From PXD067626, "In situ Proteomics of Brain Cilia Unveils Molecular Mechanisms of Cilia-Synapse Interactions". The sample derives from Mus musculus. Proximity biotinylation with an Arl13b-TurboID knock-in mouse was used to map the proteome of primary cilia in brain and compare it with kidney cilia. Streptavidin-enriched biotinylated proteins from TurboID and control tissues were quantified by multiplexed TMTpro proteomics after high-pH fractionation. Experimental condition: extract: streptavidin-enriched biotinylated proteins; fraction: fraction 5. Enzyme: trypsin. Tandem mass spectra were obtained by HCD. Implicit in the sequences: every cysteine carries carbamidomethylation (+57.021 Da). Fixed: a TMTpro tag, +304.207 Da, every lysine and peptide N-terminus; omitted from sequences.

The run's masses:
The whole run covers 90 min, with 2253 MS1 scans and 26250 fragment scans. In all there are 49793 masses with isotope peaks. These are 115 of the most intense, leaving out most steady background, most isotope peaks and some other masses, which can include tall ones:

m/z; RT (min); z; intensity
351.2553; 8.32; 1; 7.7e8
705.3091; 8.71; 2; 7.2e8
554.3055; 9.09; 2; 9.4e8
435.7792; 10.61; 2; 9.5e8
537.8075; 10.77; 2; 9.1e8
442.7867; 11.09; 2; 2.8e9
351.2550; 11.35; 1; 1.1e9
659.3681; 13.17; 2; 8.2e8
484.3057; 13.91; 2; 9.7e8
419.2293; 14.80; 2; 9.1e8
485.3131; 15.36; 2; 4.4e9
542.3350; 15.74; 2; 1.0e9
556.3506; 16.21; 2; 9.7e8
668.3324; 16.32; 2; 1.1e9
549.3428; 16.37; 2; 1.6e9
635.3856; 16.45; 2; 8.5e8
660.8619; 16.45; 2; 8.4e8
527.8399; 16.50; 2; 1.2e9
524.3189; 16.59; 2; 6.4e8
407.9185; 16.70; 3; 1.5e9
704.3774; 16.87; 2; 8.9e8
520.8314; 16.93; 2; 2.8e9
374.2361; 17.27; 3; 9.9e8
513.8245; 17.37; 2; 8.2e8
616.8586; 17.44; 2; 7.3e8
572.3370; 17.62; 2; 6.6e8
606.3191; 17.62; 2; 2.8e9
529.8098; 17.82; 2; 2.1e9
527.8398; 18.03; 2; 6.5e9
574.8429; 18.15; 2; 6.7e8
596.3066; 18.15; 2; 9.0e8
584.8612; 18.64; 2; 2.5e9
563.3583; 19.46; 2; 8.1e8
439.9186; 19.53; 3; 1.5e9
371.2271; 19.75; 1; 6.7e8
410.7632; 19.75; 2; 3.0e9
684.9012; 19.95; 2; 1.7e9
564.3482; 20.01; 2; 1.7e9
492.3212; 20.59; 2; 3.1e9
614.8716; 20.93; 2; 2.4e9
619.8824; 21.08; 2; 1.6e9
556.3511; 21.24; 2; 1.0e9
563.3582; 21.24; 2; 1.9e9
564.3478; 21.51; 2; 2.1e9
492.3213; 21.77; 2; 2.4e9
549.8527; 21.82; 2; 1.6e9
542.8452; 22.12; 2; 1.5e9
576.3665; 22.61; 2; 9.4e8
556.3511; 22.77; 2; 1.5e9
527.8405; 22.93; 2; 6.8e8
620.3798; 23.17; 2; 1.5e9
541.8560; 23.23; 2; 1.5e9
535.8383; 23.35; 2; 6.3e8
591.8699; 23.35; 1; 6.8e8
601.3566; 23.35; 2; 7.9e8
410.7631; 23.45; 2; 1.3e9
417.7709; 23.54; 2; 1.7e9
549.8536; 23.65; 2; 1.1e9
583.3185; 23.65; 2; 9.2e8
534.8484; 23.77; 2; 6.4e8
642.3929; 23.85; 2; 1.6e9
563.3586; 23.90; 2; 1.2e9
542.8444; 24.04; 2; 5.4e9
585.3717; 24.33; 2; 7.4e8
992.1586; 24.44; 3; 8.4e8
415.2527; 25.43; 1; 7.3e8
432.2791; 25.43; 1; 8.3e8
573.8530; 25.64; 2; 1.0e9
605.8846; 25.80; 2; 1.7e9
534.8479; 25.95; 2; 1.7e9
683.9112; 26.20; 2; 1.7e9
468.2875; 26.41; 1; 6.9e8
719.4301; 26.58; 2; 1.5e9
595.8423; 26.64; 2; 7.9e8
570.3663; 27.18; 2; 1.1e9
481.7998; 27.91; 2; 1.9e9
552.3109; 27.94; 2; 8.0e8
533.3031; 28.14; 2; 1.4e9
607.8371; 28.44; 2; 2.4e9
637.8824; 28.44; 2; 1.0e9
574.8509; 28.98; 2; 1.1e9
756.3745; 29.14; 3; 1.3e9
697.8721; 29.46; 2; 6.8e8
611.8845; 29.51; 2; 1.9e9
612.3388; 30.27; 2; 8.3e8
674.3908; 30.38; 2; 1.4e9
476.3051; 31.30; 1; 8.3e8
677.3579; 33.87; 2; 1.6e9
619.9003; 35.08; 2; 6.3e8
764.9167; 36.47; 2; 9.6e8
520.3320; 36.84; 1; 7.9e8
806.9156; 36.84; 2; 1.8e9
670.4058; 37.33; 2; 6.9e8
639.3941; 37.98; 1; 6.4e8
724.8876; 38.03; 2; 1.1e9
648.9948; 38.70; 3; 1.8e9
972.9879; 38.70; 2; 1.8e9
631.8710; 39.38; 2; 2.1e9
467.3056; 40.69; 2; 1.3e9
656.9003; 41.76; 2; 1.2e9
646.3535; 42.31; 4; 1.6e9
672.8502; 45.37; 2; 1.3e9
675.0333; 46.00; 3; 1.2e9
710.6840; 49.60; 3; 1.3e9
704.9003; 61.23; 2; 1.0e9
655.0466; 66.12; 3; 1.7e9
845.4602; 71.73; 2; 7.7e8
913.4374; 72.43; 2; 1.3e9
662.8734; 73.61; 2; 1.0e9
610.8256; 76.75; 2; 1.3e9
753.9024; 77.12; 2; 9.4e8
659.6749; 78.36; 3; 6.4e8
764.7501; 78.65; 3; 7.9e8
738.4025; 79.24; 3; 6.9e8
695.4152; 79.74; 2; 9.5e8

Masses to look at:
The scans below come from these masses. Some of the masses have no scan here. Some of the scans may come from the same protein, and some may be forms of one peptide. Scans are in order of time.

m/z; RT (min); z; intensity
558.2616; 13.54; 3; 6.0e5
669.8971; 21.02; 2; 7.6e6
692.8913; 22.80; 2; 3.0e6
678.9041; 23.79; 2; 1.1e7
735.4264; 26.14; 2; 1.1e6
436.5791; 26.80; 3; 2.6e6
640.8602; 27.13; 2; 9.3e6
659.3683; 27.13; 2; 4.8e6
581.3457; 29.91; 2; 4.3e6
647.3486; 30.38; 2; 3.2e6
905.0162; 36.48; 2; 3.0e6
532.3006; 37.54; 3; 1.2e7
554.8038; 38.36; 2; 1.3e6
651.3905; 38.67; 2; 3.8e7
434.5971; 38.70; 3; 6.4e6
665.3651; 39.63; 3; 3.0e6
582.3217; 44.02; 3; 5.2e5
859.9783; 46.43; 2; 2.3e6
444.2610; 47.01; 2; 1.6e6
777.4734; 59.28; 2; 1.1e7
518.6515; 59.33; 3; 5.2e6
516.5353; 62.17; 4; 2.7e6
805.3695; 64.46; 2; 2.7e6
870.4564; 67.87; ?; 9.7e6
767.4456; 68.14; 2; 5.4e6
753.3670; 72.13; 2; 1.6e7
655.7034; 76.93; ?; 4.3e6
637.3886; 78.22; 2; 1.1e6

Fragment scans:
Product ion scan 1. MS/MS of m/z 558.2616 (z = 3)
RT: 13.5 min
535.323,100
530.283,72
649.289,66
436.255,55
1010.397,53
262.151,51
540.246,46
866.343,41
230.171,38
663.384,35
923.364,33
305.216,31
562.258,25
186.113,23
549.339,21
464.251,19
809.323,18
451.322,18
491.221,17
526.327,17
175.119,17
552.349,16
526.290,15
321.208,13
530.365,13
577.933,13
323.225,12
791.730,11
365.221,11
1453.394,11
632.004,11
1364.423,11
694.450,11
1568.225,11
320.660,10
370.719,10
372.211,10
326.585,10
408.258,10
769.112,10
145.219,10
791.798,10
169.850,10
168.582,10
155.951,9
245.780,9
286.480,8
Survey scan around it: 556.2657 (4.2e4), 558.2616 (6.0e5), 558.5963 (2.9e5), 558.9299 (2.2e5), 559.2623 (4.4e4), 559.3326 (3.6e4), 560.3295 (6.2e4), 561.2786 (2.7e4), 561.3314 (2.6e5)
Candidate sequences: {"MVQSGGCSANDSR": "99%"}
What each peak is: y1 = 175.119 | y2 = 262.151 | y4 = 491.221 | y5 = 562.258 | y6 = 649.289 | y7 = 809.323 | y8 = 866.343 | y9 = 923.364 | y10 = 1010.397 | b1 = 436.255 | b2 = 535.323 | b3 = 663.384 | a1 = 408.258 | cleaved tag = 305.216

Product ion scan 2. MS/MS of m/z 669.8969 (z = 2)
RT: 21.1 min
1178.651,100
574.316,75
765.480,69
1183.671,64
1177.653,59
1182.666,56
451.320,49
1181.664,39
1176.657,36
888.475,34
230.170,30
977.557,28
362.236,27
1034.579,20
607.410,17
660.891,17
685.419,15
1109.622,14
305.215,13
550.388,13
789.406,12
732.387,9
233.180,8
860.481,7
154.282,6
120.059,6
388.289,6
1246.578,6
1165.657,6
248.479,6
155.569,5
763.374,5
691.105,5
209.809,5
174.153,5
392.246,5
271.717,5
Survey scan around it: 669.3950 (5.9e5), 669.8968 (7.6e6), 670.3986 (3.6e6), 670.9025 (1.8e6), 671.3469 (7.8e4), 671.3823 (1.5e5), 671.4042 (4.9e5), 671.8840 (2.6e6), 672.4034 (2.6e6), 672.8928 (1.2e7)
Candidate sequences: {"GPDGTGVK": "95%"}
What each peak is: y1 = 451.320 | y2 = 550.388 | y3 = 607.410 | y5 = 765.480 | y7 = 977.557 | b1 = 362.236 | b3 = 574.316 | b5 = 732.387 | b6 = 789.406 | b7 = 888.475 | a7 = 860.481 | p-H2O 2+ = 660.891 | cleaved tag = 305.215

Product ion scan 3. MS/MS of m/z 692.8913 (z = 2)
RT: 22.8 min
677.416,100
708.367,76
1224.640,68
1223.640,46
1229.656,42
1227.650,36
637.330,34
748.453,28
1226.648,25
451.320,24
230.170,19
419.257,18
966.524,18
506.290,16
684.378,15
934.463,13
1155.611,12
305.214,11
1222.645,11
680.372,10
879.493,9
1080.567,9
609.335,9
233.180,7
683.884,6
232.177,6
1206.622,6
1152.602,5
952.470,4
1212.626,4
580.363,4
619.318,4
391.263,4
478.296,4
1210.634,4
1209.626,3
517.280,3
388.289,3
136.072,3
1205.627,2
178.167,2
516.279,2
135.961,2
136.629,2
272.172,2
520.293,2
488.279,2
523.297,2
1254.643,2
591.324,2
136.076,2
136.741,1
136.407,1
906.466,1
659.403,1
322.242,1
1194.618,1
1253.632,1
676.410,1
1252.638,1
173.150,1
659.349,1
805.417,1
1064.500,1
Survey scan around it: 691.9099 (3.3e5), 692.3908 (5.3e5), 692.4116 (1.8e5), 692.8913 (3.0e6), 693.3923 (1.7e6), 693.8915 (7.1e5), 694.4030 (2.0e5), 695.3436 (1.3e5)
Candidate sequences: {"NSMAPEK": "99%"}
What each peak is: y1 = 451.320 | y2 = 580.363 | y3 = 677.416 | y4 = 748.453 | y5 = 879.493 | y6 = 966.524 | b1 = 419.257 | b2 = 506.290 | b3 = 637.330 | b4 = 708.367 | b5 = 805.417 | b6 = 934.463 | y3-H2O = 659.403 | b2-H2O = 488.279 | b3-H2O = 619.318 | a1 = 391.263 | a2 = 478.296 | a3 = 609.335 | a4 = 680.372 | a6 = 906.466 | p-H2O 2+ = 683.884 | p-NH3 2+ = 684.378 | cleaved tag = 305.214

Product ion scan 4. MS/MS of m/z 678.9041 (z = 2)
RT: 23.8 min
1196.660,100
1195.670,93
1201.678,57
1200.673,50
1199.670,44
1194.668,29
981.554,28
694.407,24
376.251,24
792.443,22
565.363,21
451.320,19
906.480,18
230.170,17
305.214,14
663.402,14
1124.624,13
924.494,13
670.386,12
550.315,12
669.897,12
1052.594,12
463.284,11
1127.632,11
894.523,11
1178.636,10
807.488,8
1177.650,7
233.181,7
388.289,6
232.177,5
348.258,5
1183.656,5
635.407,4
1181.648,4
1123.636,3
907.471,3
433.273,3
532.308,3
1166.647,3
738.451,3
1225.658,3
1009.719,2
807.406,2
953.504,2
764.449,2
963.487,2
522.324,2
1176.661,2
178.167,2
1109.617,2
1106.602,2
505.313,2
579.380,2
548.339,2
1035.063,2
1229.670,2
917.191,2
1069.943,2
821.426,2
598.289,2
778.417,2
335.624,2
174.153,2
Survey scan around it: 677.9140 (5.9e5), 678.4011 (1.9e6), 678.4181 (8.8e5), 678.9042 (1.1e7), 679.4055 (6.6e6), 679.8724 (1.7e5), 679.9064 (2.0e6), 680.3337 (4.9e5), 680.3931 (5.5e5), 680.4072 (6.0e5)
Candidate sequences: {"ASSIENK": "99%"}
What each peak is: y1 = 451.320 | y2 = 565.363 | y3 = 694.407 | y4 = 807.488 | y5 = 894.523 | y6 = 981.554 | b1 = 376.251 | b2 = 463.284 | b3 = 550.315 | b4 = 663.402 | b5 = 792.443 | b6 = 906.480 | y2-NH3 = 548.339 | b3-H2O = 532.308 | a1 = 348.258 | a3 = 522.324 | a4 = 635.407 | a5 = 764.449 | p-H2O 2+ = 669.897 | p-NH3 2+ = 670.386 | cleaved tag = 305.214

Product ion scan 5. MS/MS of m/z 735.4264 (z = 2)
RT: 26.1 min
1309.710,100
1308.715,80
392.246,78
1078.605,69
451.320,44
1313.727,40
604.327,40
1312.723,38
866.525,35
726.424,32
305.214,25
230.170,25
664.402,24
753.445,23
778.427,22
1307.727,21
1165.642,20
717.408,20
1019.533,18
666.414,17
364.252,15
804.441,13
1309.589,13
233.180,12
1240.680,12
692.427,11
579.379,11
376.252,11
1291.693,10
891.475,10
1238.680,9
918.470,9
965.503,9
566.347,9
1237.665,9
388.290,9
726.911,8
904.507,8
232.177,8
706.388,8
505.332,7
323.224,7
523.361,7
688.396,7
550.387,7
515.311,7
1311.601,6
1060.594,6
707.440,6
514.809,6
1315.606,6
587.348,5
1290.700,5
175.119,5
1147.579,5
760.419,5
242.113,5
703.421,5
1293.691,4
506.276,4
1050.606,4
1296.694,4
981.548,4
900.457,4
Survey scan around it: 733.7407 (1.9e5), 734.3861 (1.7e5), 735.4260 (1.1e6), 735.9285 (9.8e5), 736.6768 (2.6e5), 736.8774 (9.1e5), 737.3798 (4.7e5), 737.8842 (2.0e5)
Candidate sequences: {"SPDLSSQK": "99%"}
What each peak is: y1 = 451.320 | y2 = 579.379 | y3 = 666.414 | y4 = 753.445 | y5 = 866.525 | y6 = 981.548 | y7 = 1078.605 | b1 = 392.246 | b3 = 604.327 | b4 = 717.408 | b5 = 804.441 | b6 = 891.475 | b7 = 1019.533 | y7-H2O = 1060.594 | a1 = 364.252 | p-H2O 2+ = 726.424 | p-NH3 2+ = 726.911 | cleaved tag = 305.214

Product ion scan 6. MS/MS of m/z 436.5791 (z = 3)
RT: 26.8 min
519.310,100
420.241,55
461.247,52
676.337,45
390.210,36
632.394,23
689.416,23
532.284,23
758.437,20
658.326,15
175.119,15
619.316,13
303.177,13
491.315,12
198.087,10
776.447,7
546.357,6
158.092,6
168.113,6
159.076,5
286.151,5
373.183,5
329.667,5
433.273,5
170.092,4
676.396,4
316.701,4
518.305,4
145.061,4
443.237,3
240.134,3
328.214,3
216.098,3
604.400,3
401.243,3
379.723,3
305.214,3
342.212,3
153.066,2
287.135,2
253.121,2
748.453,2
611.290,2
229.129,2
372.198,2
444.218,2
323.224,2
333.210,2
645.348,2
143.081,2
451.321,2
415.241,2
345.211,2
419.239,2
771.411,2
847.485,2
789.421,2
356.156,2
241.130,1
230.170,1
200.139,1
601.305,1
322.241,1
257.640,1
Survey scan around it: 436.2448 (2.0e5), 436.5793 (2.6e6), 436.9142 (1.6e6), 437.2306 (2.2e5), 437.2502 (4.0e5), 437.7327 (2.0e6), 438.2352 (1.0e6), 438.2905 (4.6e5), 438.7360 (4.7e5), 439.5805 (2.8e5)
Candidate sequences: {"DVLGSAASGAR": "99%"}
What each peak is: y1 = 175.119 | y3 = 303.177 | y4 = 390.210 | y5 = 461.247 | y6 = 532.284 | y7 = 619.316 | y8 = 676.337 | y9 = 789.421 | b1 = 420.241 | b2 = 519.310 | b3 = 632.394 | b4 = 689.416 | b5 = 776.447 | b6 = 847.485 | y1-NH3 = 158.092 | y2-NH3 = 229.129 | y3-NH3 = 286.151 | y4-H2O = 372.198 | y4-NH3 = 373.183 | y5-H2O = 443.237 | y5-NH3 = 444.218 | y6-H2O 2+ = 257.640 | y7-H2O = 601.305 | y8-H2O = 658.326 | y8-H2O 2+ = 329.667 | y9-H2O = 771.411 | b5-H2O = 758.437 | a2 = 491.315 | a3 = 604.400 | a5 = 748.453 | internal AA = 143.081 | internal GS = 145.061 | internal SA = 159.076 | internal GSA-H2O = 198.087 | internal GSA = 216.098 | internal GSAA = 287.135 | cleaved tag = 305.214

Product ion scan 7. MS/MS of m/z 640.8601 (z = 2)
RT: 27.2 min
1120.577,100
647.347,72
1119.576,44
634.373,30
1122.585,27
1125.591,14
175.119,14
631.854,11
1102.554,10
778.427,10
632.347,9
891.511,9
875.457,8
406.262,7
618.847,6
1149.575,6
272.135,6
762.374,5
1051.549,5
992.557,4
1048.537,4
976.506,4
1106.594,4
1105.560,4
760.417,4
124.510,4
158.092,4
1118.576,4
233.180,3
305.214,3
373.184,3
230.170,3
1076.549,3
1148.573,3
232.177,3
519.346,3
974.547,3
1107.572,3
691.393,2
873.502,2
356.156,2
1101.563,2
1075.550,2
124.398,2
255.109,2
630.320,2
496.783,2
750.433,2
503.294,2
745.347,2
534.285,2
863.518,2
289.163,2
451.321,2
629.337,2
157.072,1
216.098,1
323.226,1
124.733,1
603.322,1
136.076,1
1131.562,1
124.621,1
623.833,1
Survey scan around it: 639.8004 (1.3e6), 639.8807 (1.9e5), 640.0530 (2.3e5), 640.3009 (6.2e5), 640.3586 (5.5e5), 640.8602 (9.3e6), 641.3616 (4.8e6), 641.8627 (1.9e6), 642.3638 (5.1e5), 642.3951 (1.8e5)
Candidate sequences: {"TLDGSLTNR": "99%"}
What each peak is: y1 = 175.119 | y2 = 289.163 | y4 = 503.294 | y6 = 647.347 | y7 = 762.374 | y8 = 875.457 | b1 = 406.262 | b2 = 519.346 | b3 = 634.373 | b4 = 691.393 | b5 = 778.427 | b6 = 891.511 | b7 = 992.557 | b8 = 1106.594 | y1-NH3 = 158.092 | y2-NH3 = 272.135 | y3-NH3 = 373.184 | y6-H2O = 629.337 | y6-NH3 = 630.320 | y7-NH3 = 745.347 | b5-H2O = 760.417 | b6-H2O = 873.502 | b7-H2O = 974.547 | a5 = 750.433 | a6 = 863.518 | p-H2O 2+ = 631.854 | p-NH3 2+ = 632.347 | internal TN = 216.098 | cleaved tag = 305.214

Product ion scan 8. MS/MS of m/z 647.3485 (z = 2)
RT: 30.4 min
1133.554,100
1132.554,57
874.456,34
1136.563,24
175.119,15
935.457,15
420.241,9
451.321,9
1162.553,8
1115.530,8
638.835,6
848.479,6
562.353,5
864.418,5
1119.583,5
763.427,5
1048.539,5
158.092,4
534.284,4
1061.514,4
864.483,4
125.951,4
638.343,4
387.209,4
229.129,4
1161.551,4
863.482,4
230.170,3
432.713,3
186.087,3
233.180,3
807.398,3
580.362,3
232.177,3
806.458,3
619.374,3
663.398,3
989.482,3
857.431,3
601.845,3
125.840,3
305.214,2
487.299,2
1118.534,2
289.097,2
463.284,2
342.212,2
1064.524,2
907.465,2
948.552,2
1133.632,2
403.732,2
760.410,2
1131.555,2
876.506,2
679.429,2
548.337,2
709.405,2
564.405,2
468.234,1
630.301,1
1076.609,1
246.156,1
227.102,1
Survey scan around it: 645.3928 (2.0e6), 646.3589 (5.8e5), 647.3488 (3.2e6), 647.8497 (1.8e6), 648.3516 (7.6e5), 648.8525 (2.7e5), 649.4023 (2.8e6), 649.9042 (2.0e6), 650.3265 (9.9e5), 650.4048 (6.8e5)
Candidate sequences: {"DNICGALAR": "99%"}
What each peak is: y1 = 175.119 | y2 = 246.156 | y5 = 487.299 | y7 = 760.410 | y8 = 874.456 | b1 = 420.241 | b2 = 534.284 | b4 = 807.398 | b5 = 864.418 | b6 = 935.457 | b7 = 1048.539 | b8 = 1119.583 | y1-NH3 = 158.092 | y2-NH3 = 229.129 | y3-NH3 = 342.212 | y6-NH3 = 630.301 | y8-NH3 = 857.431 | a3 = 619.374 | a6 = 907.465 | p-H2O 2+ = 638.343 | p-NH3 2+ = 638.835 | internal CGA = 289.097 | cleaved tag = 305.214

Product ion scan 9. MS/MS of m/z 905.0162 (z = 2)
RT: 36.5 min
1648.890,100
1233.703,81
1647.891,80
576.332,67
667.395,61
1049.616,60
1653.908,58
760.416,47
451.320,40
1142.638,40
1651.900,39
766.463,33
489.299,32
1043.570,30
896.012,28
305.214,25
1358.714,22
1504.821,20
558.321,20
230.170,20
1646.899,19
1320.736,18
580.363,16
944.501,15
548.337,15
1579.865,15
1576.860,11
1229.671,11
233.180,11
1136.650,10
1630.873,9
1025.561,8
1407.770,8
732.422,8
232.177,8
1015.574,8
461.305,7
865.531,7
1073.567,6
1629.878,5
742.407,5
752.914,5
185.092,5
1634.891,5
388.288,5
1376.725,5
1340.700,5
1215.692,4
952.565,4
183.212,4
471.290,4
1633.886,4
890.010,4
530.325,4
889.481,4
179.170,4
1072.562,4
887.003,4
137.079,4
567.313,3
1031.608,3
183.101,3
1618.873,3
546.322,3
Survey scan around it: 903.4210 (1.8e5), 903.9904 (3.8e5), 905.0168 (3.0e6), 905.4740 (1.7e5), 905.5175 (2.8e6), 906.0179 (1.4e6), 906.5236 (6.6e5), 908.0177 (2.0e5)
Candidate sequences: {"PSSPSPSVVSEK": "99%"}
What each peak is: y1 = 451.320 | y2 = 580.363 | y3 = 667.395 | y4 = 766.463 | y5 = 865.531 | y6 = 952.565 | y7 = 1049.616 | y8 = 1136.650 | y9 = 1233.703 | y10 = 1320.736 | y11 = 1407.770 | b2 = 489.299 | b3 = 576.332 | b5 = 760.416 | b7 = 944.501 | b8 = 1043.570 | b9 = 1142.638 | b10 = 1229.671 | b11 = 1358.714 | y7-H2O = 1031.608 | y9-H2O = 1215.692 | b2-H2O = 471.290 | b3-H2O = 558.321 | b5-H2O = 742.407 | b8-H2O = 1025.561 | b11-H2O = 1340.700 | a2 = 461.305 | a3 = 548.337 | a5 = 732.422 | a8 = 1015.574 | p-H2O 2+ = 896.012 | internal SP = 185.092 | internal PSPSVV = 567.313 | cleaved tag = 305.214

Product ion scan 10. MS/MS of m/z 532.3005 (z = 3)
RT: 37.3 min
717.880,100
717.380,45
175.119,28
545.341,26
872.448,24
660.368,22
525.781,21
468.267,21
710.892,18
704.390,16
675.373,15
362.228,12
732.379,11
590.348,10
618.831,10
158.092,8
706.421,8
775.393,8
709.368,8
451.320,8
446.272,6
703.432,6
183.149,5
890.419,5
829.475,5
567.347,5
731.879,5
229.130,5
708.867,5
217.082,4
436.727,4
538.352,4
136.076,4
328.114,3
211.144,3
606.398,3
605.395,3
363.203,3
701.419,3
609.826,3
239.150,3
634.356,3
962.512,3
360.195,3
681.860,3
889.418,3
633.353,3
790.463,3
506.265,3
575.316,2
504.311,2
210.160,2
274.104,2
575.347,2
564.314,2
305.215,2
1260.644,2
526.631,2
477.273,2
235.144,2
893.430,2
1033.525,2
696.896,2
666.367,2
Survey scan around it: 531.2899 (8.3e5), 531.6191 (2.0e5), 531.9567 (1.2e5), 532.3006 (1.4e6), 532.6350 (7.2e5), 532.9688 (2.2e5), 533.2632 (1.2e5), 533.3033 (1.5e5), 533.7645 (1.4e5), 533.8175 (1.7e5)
Candidate sequences: {"YVRPDDVSLAR": "99%"}
What each peak is: y1 = 175.119 | y4 = 446.272 | y5 = 545.341 | y6 = 660.368 | y7 = 775.393 | y8 = 872.448 | y8 2+ = 436.727 | y10 2+ = 564.314 | b2 = 567.347 | b3 2+ = 362.228 | b5 2+ = 468.267 | b6 2+ = 525.781 | b7 2+ = 575.316 | b8 2+ = 618.831 | b9 2+ = 675.373 | b10 2+ = 710.892 | y1-NH3 = 158.092 | y2-NH3 = 229.130 | y9-NH3 2+ = 506.265 | b3-NH3 = 706.421 | b6-NH3 = 1033.525 | b8-H2O 2+ = 609.826 | b9-H2O 2+ = 666.367 | p-NH3 3+ = 526.631 | internal PDD = 328.114 | imm. Y = 136.076 | cleaved tag = 305.215

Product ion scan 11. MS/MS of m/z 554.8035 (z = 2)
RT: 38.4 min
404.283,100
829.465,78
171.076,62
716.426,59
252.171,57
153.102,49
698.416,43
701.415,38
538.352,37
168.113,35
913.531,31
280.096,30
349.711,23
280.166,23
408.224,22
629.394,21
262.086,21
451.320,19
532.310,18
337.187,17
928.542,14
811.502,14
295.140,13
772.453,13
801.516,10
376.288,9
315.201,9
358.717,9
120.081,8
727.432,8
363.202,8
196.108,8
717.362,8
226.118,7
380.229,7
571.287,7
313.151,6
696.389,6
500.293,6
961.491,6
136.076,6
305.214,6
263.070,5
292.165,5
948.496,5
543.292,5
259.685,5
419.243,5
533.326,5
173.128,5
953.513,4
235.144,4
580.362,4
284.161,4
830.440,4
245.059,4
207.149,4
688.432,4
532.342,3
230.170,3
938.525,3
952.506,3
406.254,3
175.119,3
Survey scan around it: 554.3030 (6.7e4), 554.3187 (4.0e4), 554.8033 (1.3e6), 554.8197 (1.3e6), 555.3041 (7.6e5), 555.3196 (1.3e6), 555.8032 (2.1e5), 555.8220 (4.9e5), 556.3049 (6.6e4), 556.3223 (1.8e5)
Candidate sequences: {"VPQSICT": "90%"}
What each peak is: y2 = 280.096 | b1 = 404.283 | b3 = 629.394 | b4 = 716.426 | y2-H2O = 262.086 | b4-H2O = 698.416 | b5-H2O = 811.502 | a1 = 376.288 | a4 = 688.432 | internal PQS-H2O = 295.140 | internal PQS = 313.151 | cleaved tag = 305.214

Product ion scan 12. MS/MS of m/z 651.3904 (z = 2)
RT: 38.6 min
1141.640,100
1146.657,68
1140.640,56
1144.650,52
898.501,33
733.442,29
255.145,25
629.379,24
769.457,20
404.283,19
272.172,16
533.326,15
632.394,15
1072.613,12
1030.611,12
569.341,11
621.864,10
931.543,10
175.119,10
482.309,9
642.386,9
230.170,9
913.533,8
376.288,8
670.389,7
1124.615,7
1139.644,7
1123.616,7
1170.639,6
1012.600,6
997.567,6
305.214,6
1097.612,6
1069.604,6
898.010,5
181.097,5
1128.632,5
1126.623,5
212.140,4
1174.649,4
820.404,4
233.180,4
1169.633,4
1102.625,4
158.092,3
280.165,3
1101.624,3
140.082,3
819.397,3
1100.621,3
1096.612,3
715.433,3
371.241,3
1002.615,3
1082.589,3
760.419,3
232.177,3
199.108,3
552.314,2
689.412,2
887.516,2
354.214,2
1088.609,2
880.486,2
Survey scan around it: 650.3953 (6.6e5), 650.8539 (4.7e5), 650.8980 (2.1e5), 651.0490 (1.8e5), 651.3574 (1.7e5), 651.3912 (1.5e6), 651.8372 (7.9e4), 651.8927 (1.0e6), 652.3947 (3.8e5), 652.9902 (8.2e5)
Candidate sequences: {"VEVTPTVPR": "99%"}
What each peak is: y1 = 175.119 | y2 = 272.172 | y3 = 371.241 | y5 = 569.341 | y6 = 670.389 | y7 = 769.457 | y8 = 898.501 | b1 = 404.283 | b2 = 533.326 | b3 = 632.394 | b4 = 733.442 | b6 = 931.543 | b7 = 1030.611 | y1-NH3 = 158.092 | y2-NH3 = 255.145 | y3-NH3 = 354.214 | y5-NH3 = 552.314 | y8-H2O = 880.486 | b4-H2O = 715.433 | b6-H2O = 913.533 | b7-H2O = 1012.600 | a1 = 376.288 | a7 = 1002.615 | p-H2O 2+ = 642.386 | cleaved tag = 305.214

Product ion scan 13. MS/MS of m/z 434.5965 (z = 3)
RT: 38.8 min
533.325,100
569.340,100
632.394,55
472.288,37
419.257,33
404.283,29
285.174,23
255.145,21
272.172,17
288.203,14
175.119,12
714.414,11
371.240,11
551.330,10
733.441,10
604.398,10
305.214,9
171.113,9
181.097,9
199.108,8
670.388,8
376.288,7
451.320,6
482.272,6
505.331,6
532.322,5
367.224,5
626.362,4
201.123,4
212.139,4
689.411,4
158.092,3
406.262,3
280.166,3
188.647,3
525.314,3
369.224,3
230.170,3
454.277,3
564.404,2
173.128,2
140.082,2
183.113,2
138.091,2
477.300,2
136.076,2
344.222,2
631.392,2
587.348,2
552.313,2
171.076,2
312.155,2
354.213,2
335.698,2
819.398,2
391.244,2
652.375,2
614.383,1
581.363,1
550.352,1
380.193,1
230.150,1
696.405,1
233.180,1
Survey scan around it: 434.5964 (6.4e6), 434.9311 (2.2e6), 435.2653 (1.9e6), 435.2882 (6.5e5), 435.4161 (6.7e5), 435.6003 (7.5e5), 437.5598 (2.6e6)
Same neutral mass as scan 12, at another charge and at about the same time. Recurring here: that scan's b2, b3, b4, y1, y2, y3, y5 and y6.
Candidate sequences: {"VEVTPTVPR": "99%"}
What each peak is: y1 = 175.119 | y2 = 272.172 | y3 = 371.240 | y4 = 472.288 | y5 = 569.340 | y5 2+ = 285.174 | y6 = 670.388 | y6 2+ = 335.698 | b1 = 404.283 | b2 = 533.325 | b3 = 632.394 | b4 = 733.441 | y1-NH3 = 158.092 | y2-NH3 = 255.145 | y3-NH3 = 354.213 | y4-H2O = 454.277 | y5-H2O = 551.330 | y5-NH3 = 552.313 | y6-H2O = 652.375 | b3-H2O = 614.383 | a1 = 376.288 | a2 = 505.331 | a3 = 604.398 | internal TP-CO = 171.113 | internal VT-CO = 173.128 | internal TP-H2O = 181.097 | internal VT-H2O = 183.113 | internal TP = 199.108 | internal VT = 201.123 | cleaved tag = 305.214

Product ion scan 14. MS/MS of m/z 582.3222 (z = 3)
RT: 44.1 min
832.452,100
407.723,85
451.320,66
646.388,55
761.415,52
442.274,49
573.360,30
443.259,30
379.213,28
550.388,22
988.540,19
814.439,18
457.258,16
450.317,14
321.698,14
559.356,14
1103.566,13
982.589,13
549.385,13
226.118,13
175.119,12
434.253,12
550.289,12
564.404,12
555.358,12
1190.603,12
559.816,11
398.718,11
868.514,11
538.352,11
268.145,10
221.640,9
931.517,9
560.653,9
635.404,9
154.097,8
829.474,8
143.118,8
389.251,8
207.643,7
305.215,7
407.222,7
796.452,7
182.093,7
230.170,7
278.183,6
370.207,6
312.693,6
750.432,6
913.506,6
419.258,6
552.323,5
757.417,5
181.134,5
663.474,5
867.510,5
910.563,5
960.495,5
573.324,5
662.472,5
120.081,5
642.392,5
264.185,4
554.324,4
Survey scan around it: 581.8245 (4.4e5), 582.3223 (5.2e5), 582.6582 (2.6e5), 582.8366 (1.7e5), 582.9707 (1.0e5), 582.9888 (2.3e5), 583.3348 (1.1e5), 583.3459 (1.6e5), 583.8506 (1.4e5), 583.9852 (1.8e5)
Candidate sequences: {"HLSDGVADSGLTLR": "99%"}
What each peak is: y1 = 175.119 | y3 = 389.251 | y5 = 559.356 | y6 = 646.388 | y7 = 761.415 | y8 = 832.452 | y9 = 931.517 | y10 = 988.540 | y11 = 1103.566 | y12 = 1190.603 | b1 = 442.274 | b1 2+ = 221.640 | b2 = 555.358 | b2 2+ = 278.183 | b3 = 642.392 | b3 2+ = 321.698 | b4 = 757.417 | b4 2+ = 379.213 | b5 = 814.439 | b5 2+ = 407.723 | b6 = 913.506 | b6 2+ = 457.258 | b8 2+ = 550.289 | b3-H2O 2+ = 312.693 | b4-H2O 2+ = 370.207 | b5-H2O 2+ = 398.718 | cleaved tag = 305.215

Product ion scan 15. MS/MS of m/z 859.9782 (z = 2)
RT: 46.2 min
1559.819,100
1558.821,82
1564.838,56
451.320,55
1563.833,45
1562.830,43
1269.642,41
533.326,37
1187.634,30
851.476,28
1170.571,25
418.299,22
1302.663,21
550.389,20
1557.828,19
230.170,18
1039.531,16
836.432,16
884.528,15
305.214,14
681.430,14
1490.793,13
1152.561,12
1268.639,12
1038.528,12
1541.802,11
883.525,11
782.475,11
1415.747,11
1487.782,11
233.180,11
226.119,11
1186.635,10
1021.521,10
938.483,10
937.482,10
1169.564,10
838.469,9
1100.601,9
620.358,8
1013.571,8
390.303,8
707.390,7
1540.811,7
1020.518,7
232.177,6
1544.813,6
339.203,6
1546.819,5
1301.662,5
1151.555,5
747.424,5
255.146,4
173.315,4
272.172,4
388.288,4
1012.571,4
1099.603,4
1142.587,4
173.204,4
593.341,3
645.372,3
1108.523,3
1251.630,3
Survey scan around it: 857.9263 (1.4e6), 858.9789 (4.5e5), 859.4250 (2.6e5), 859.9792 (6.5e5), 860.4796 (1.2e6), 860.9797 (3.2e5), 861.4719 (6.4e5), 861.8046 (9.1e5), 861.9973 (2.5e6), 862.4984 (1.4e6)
Candidate sequences: {"LDSSETTMVK": "99%"}
What each peak is: y1 = 451.320 | y2 = 550.389 | y3 = 681.430 | y4 = 782.475 | y5 = 883.525 | y6 = 1012.571 | y7 = 1099.603 | y8 = 1186.635 | y9 = 1301.662 | b1 = 418.299 | b2 = 533.326 | b3 = 620.358 | b4 = 707.390 | b5 = 836.432 | b6 = 937.482 | b7 = 1038.528 | b8 = 1169.564 | b9 = 1268.639 | b7-H2O = 1020.518 | b8-H2O = 1151.555 | a1 = 390.303 | cleaved tag = 305.214 | b6 iso1 = 938.483

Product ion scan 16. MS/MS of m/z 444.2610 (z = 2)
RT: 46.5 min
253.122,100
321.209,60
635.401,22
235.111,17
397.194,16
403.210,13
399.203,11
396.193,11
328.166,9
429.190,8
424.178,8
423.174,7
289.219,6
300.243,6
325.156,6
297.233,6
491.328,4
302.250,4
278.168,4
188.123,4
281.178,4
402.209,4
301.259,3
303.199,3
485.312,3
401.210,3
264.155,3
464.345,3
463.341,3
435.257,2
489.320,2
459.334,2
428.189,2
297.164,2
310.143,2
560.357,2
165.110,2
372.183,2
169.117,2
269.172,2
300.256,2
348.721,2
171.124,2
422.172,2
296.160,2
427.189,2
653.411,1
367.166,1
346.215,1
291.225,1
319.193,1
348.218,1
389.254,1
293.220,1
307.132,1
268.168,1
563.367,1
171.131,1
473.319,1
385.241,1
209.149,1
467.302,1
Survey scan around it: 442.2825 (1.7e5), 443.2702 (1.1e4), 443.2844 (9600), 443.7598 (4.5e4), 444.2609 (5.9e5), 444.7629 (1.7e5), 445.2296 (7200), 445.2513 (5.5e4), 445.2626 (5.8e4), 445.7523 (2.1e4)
Candidate sequences: no confident match

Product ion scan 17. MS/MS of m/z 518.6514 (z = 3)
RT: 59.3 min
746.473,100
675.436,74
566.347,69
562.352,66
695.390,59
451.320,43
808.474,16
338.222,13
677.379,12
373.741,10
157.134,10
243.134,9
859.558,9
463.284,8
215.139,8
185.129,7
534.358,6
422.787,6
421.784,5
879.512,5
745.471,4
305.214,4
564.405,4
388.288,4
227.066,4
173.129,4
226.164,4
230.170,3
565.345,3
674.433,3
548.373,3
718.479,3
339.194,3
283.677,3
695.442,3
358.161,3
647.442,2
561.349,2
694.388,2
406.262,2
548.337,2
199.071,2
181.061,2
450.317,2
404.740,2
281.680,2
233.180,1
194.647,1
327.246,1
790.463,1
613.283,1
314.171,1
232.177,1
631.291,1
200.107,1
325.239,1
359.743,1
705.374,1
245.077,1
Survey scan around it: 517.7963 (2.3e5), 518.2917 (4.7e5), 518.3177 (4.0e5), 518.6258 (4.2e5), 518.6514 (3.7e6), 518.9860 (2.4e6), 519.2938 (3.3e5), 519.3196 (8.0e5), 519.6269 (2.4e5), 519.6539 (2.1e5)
Candidate sequences: {"TGVLALEDK": "99%"}
What each peak is: y1 = 451.320 | y1 2+ = 226.164 | y2 = 566.347 | y2 2+ = 283.677 | y3 = 695.390 | y4 = 808.474 | y4 2+ = 404.740 | y5 = 879.512 | b1 = 406.262 | b2 = 463.284 | b3 = 562.352 | b4 = 675.436 | b5 = 746.473 | b6 = 859.558 | y2-H2O = 548.337 | y3-H2O = 677.379 | y3-H2O 2+ = 339.194 | y4-H2O = 790.463 | a3 = 534.358 | a4 = 647.442 | a5 = 718.479 | internal LA-CO = 157.134 | internal LA = 185.129 | internal LE-CO = 215.139 | internal ED-H2O = 227.066 | internal LE = 243.134 | internal ED = 245.077 | internal ALE = 314.171 | internal LED = 358.161 | cleaved tag = 305.214

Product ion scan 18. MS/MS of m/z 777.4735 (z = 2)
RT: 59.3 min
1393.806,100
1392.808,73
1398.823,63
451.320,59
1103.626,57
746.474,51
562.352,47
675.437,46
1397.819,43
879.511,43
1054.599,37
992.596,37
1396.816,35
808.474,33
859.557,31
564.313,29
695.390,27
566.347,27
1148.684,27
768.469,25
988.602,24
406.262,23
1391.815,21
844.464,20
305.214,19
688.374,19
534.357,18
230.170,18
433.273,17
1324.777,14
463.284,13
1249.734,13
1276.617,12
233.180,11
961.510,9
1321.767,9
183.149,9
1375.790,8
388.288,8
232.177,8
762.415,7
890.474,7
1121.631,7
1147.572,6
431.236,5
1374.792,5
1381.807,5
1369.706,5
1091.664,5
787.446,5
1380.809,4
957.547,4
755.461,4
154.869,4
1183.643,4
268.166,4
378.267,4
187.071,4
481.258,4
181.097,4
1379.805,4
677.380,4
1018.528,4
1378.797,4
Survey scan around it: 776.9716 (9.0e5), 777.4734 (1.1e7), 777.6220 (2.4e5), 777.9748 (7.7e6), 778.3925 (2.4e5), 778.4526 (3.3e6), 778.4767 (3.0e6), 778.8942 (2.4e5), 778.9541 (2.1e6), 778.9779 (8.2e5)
Same neutral mass as scan 17, at another charge and at about the same time. Recurring here: that scan's b4, b5, b6, y1, y2, y3, y4 and y5.
Candidate sequences: {"TGVLALEDK": "99%"}
What each peak is: y1 = 451.320 | y2 = 566.347 | y3 = 695.390 | y4 = 808.474 | y5 = 879.511 | y6 = 992.596 | y7 = 1091.664 | y8 = 1148.684 | b1 = 406.262 | b2 = 463.284 | b3 = 562.352 | b4 = 675.437 | b5 = 746.474 | b6 = 859.557 | b7 = 988.602 | b8 = 1103.626 | y3-H2O = 677.380 | a1 = 378.267 | a3 = 534.357 | p-H2O 2+ = 768.469 | cleaved tag = 305.214

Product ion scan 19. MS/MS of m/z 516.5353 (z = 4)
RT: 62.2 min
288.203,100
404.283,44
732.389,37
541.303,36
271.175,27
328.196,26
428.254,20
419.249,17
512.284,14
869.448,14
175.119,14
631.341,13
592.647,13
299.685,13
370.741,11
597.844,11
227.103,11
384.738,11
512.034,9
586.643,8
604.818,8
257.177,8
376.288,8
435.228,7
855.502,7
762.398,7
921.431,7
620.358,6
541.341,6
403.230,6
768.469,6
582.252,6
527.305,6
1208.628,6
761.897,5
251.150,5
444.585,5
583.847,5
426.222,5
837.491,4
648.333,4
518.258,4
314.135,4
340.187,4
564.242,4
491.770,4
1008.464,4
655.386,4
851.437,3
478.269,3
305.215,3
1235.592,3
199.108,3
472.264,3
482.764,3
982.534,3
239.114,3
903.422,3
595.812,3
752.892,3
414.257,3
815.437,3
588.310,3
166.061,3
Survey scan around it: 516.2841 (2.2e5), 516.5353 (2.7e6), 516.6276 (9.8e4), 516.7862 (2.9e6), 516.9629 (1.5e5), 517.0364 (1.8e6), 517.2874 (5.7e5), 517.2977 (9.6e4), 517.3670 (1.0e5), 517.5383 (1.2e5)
Candidate sequences: {"VHGGLSPEIHTLDDIR": "99%"}
What each peak is: y1 = 175.119 | y2 = 288.203 | y3 = 403.230 | y4 = 518.258 | y5 = 631.341 | y6 = 732.389 | y7 = 869.448 | y7 2+ = 435.228 | y8 = 982.534 | y8 2+ = 491.770 | y10 = 1208.628 | y10 2+ = 604.818 | y11 2+ = 648.333 | y14 2+ = 761.897 | b1 = 404.283 | b2 = 541.341 | b2 2+ = 271.175 | b3 2+ = 299.685 | b4 = 655.386 | b4 2+ = 328.196 | b5 = 768.469 | b5 2+ = 384.738 | b6 = 855.502 | b6 2+ = 428.254 | b8 2+ = 541.303 | b9 2+ = 597.844 | b10 3+ = 444.585 | b11 3+ = 478.269 | b14 3+ = 592.647 | y7-H2O = 851.437 | y7-H2O 2+ = 426.222 | y8-H2O 2+ = 482.764 | y10-H2O 2+ = 595.812 | y14-H2O 2+ = 752.892 | b6-H2O = 837.491 | b6-H2O 2+ = 419.249 | a1 = 376.288 | p-H2O 4+ = 512.034 | p-NH3 4+ = 512.284 | internal PE-CO = 199.108 | internal PE = 227.103 | internal HT = 239.114 | internal IH = 251.150 | internal SPE = 314.135 | internal PEI = 340.187 | cleaved tag = 305.215 | y14 2+ iso1 = 762.398

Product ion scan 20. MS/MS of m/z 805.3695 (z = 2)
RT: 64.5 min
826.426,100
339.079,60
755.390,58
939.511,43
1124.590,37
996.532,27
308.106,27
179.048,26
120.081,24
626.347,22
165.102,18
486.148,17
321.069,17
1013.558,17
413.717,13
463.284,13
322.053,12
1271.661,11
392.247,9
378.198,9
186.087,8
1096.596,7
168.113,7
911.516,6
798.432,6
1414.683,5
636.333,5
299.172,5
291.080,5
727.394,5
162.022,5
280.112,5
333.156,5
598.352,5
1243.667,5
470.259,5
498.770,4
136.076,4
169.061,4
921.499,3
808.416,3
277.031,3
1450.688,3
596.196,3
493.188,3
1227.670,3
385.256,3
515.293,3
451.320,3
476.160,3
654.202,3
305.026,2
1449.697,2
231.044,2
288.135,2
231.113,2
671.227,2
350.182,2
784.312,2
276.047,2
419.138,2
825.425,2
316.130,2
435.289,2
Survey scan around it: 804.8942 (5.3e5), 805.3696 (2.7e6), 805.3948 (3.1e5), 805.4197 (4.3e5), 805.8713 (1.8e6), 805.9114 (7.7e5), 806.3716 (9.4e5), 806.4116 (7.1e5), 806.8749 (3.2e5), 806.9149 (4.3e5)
Candidate sequences: {"SAYEALGQFCC": "99%"}
What each peak is: y1 = 179.048 | y2 = 339.079 | y3 = 486.148 | y5 = 671.227 | y6 = 784.312 | b1 = 392.247 | b2 = 463.284 | b3 = 626.347 | b4 = 755.390 | b5 = 826.426 | b6 = 939.511 | b7 = 996.532 | b8 = 1124.590 | b9 = 1271.661 | y2-H2O = 321.069 | y4-H2O = 596.196 | y5-NH3 = 654.202 | b5-H2O = 808.416 | b6-H2O = 921.499 | a2 = 435.289 | a3 = 598.352 | a4 = 727.394 | a5 = 798.432 | a6 = 911.516 | a8 = 1096.596 | a9 = 1243.667 | internal GQ = 186.087 | internal FC-CO = 280.112 | internal LGQ = 299.172 | internal FC = 308.106 | internal GQF = 333.156 | internal GQFC = 493.188 | imm. F = 120.081 | imm. Y = 136.076

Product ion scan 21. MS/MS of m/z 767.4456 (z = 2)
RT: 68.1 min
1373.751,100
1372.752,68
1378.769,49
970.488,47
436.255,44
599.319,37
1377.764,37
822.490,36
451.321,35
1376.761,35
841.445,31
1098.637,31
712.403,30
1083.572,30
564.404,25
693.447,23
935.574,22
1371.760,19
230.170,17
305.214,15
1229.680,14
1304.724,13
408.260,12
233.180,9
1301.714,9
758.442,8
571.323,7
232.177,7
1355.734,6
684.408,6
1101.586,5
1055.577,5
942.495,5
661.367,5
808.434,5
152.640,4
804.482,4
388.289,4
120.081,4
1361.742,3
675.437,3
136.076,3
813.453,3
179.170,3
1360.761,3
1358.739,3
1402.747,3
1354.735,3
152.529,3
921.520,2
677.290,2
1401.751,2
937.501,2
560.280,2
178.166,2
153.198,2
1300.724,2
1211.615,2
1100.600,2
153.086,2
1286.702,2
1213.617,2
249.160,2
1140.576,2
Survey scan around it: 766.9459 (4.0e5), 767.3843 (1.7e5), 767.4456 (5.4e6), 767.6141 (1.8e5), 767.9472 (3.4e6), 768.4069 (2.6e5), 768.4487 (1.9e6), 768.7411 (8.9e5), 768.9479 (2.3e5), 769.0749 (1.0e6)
Candidate sequences: {"MYIEELK": "99%"}
What each peak is: y1 = 451.321 | y2 = 564.404 | y3 = 693.447 | y4 = 822.490 | y5 = 935.574 | y6 = 1098.637 | b1 = 436.255 | b2 = 599.319 | b3 = 712.403 | b4 = 841.445 | b5 = 970.488 | b6 = 1083.572 | y3-H2O = 675.437 | y4-H2O = 804.482 | a1 = 408.260 | a2 = 571.323 | a3 = 684.408 | a4 = 813.453 | a5 = 942.495 | a6 = 1055.577 | p-H2O 2+ = 758.442 | imm. Y = 136.076 | cleaved tag = 305.214

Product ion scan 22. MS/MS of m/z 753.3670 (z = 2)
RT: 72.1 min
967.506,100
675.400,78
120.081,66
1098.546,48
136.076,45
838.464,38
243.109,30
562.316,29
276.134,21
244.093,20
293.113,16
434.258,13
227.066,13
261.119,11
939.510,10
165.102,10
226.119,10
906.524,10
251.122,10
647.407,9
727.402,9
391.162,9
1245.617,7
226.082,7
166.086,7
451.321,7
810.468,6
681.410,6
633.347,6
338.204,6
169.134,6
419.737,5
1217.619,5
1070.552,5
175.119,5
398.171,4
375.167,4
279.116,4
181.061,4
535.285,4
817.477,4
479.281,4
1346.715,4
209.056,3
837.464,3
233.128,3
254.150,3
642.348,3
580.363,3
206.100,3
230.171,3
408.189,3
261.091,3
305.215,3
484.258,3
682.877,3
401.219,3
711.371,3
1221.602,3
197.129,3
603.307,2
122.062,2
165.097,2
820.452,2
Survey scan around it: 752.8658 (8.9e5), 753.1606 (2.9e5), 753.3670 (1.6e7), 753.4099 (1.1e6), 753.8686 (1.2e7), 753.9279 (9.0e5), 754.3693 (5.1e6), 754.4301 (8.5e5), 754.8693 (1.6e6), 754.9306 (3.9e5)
Candidate sequences: {"EQLYEMFQN": "99%"}
What each peak is: y2 = 261.119 | y3 = 408.189 | b1 = 434.258 | b2 = 562.316 | b3 = 675.400 | b4 = 838.464 | b5 = 967.506 | b6 = 1098.546 | b7 = 1245.617 | y2-H2O = 243.109 | y2-NH3 = 244.093 | y3-NH3 = 391.162 | b4-H2O = 820.452 | a3 = 647.407 | a4 = 810.468 | a5 = 939.510 | a6 = 1070.552 | a7 = 1217.619 | internal MF-CO = 251.122 | internal EM = 261.091 | internal FQ = 276.134 | internal MF = 279.116 | internal YE = 293.113 | imm. F = 120.081 | imm. Y = 136.076 | cleaved tag = 305.215

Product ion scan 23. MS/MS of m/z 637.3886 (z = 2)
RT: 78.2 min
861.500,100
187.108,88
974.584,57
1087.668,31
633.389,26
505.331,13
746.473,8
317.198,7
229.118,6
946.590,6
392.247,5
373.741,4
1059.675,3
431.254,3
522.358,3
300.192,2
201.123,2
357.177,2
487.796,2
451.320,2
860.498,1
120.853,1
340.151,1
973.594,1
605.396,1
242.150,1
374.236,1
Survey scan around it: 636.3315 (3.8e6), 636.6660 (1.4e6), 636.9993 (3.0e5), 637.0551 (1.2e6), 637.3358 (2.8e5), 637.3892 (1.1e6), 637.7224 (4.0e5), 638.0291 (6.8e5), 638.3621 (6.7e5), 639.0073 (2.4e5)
Candidate sequences: {"SLQLDIIPA": "99%"}
What each peak is: y2 = 187.108 | y3 = 300.192 | b1 = 392.247 | b2 = 505.331 | b3 = 633.389 | b4 = 746.473 | b5 = 861.500 | b6 = 974.584 | b7 = 1087.668 | a3 = 605.396 | a6 = 946.590 | a7 = 1059.675 | internal LD-CO = 201.123 | internal LD = 229.118 | internal LQ = 242.150 | internal QLD = 357.177

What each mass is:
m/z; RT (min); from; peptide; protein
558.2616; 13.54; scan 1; MVQSGGCSANDSR; Cadps
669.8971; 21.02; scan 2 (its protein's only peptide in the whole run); GPDGTGVK; Clstn1 (rests on one peptide)
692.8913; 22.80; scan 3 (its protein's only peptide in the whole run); NSMAPEK; Hmox2 (rests on one peptide)
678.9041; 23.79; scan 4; ASSIENK; Trio
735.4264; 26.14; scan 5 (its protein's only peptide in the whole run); SPDLSSQK; Pikfyve (rests on one peptide)
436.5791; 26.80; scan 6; DVLGSAASGAR; Cadps
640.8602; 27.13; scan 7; TLDGSLTNR; Naa15
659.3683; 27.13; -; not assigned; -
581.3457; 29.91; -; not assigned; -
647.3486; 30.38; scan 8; DNICGALAR; Ipo4
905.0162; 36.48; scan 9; PSSPSPSVVSEK; Cadps
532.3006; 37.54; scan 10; YVRPDDVSLAR; Ipo4
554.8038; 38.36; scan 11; VPQSICT; Cadps
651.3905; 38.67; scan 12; VEVTPTVPR; Hycc2
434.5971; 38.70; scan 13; VEVTPTVPR; Hycc2
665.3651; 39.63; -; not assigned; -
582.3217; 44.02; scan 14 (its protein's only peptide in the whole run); HLSDGVADSGLTLR; Rhot1 (rests on one peptide)
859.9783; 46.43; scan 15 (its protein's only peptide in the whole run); LDSSETTMVK; Sae1 (rests on one peptide)
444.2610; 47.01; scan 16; not assigned; -
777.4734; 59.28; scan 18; TGVLALEDK; Cadps (or a close relative)
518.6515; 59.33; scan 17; TGVLALEDK; Cadps (or a close relative)
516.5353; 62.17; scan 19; VHGGLSPEIHTLDDIR; Ppp3cb
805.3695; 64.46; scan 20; SAYEALGQFCC; Ipo4
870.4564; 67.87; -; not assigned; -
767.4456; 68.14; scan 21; MYIEELK; Cadps
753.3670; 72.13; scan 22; EQLYEMFQN; Cadps
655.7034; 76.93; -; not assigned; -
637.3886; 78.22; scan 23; SLQLDIIPA; Trio

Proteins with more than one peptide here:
- Scans 1, 6, 9, 11, 17, 18, 21 and 22: 7 peptides of Calcium-dependent secretion activator 1 (Cadps, Q80TJ1). These scans cover residues 22-32, 87-98, 194-206, 269-277, 336-342, 465-473 and 1132-1138 of its 1355 residues. 1 of the peptides could also come from a close relative.
- Scans 4 and 23: 2 peptides of Triple functional domain protein (Trio, Q0KL02). These scans cover residues 1258-1266 and 1573-1579 of its 3102 residues.
- Scans 8, 10 and 20: 3 peptides of Importin-4 (Ipo4, Q8VI75). These scans cover residues 190-200, 717-727 and 960-968 of its 1082 residues.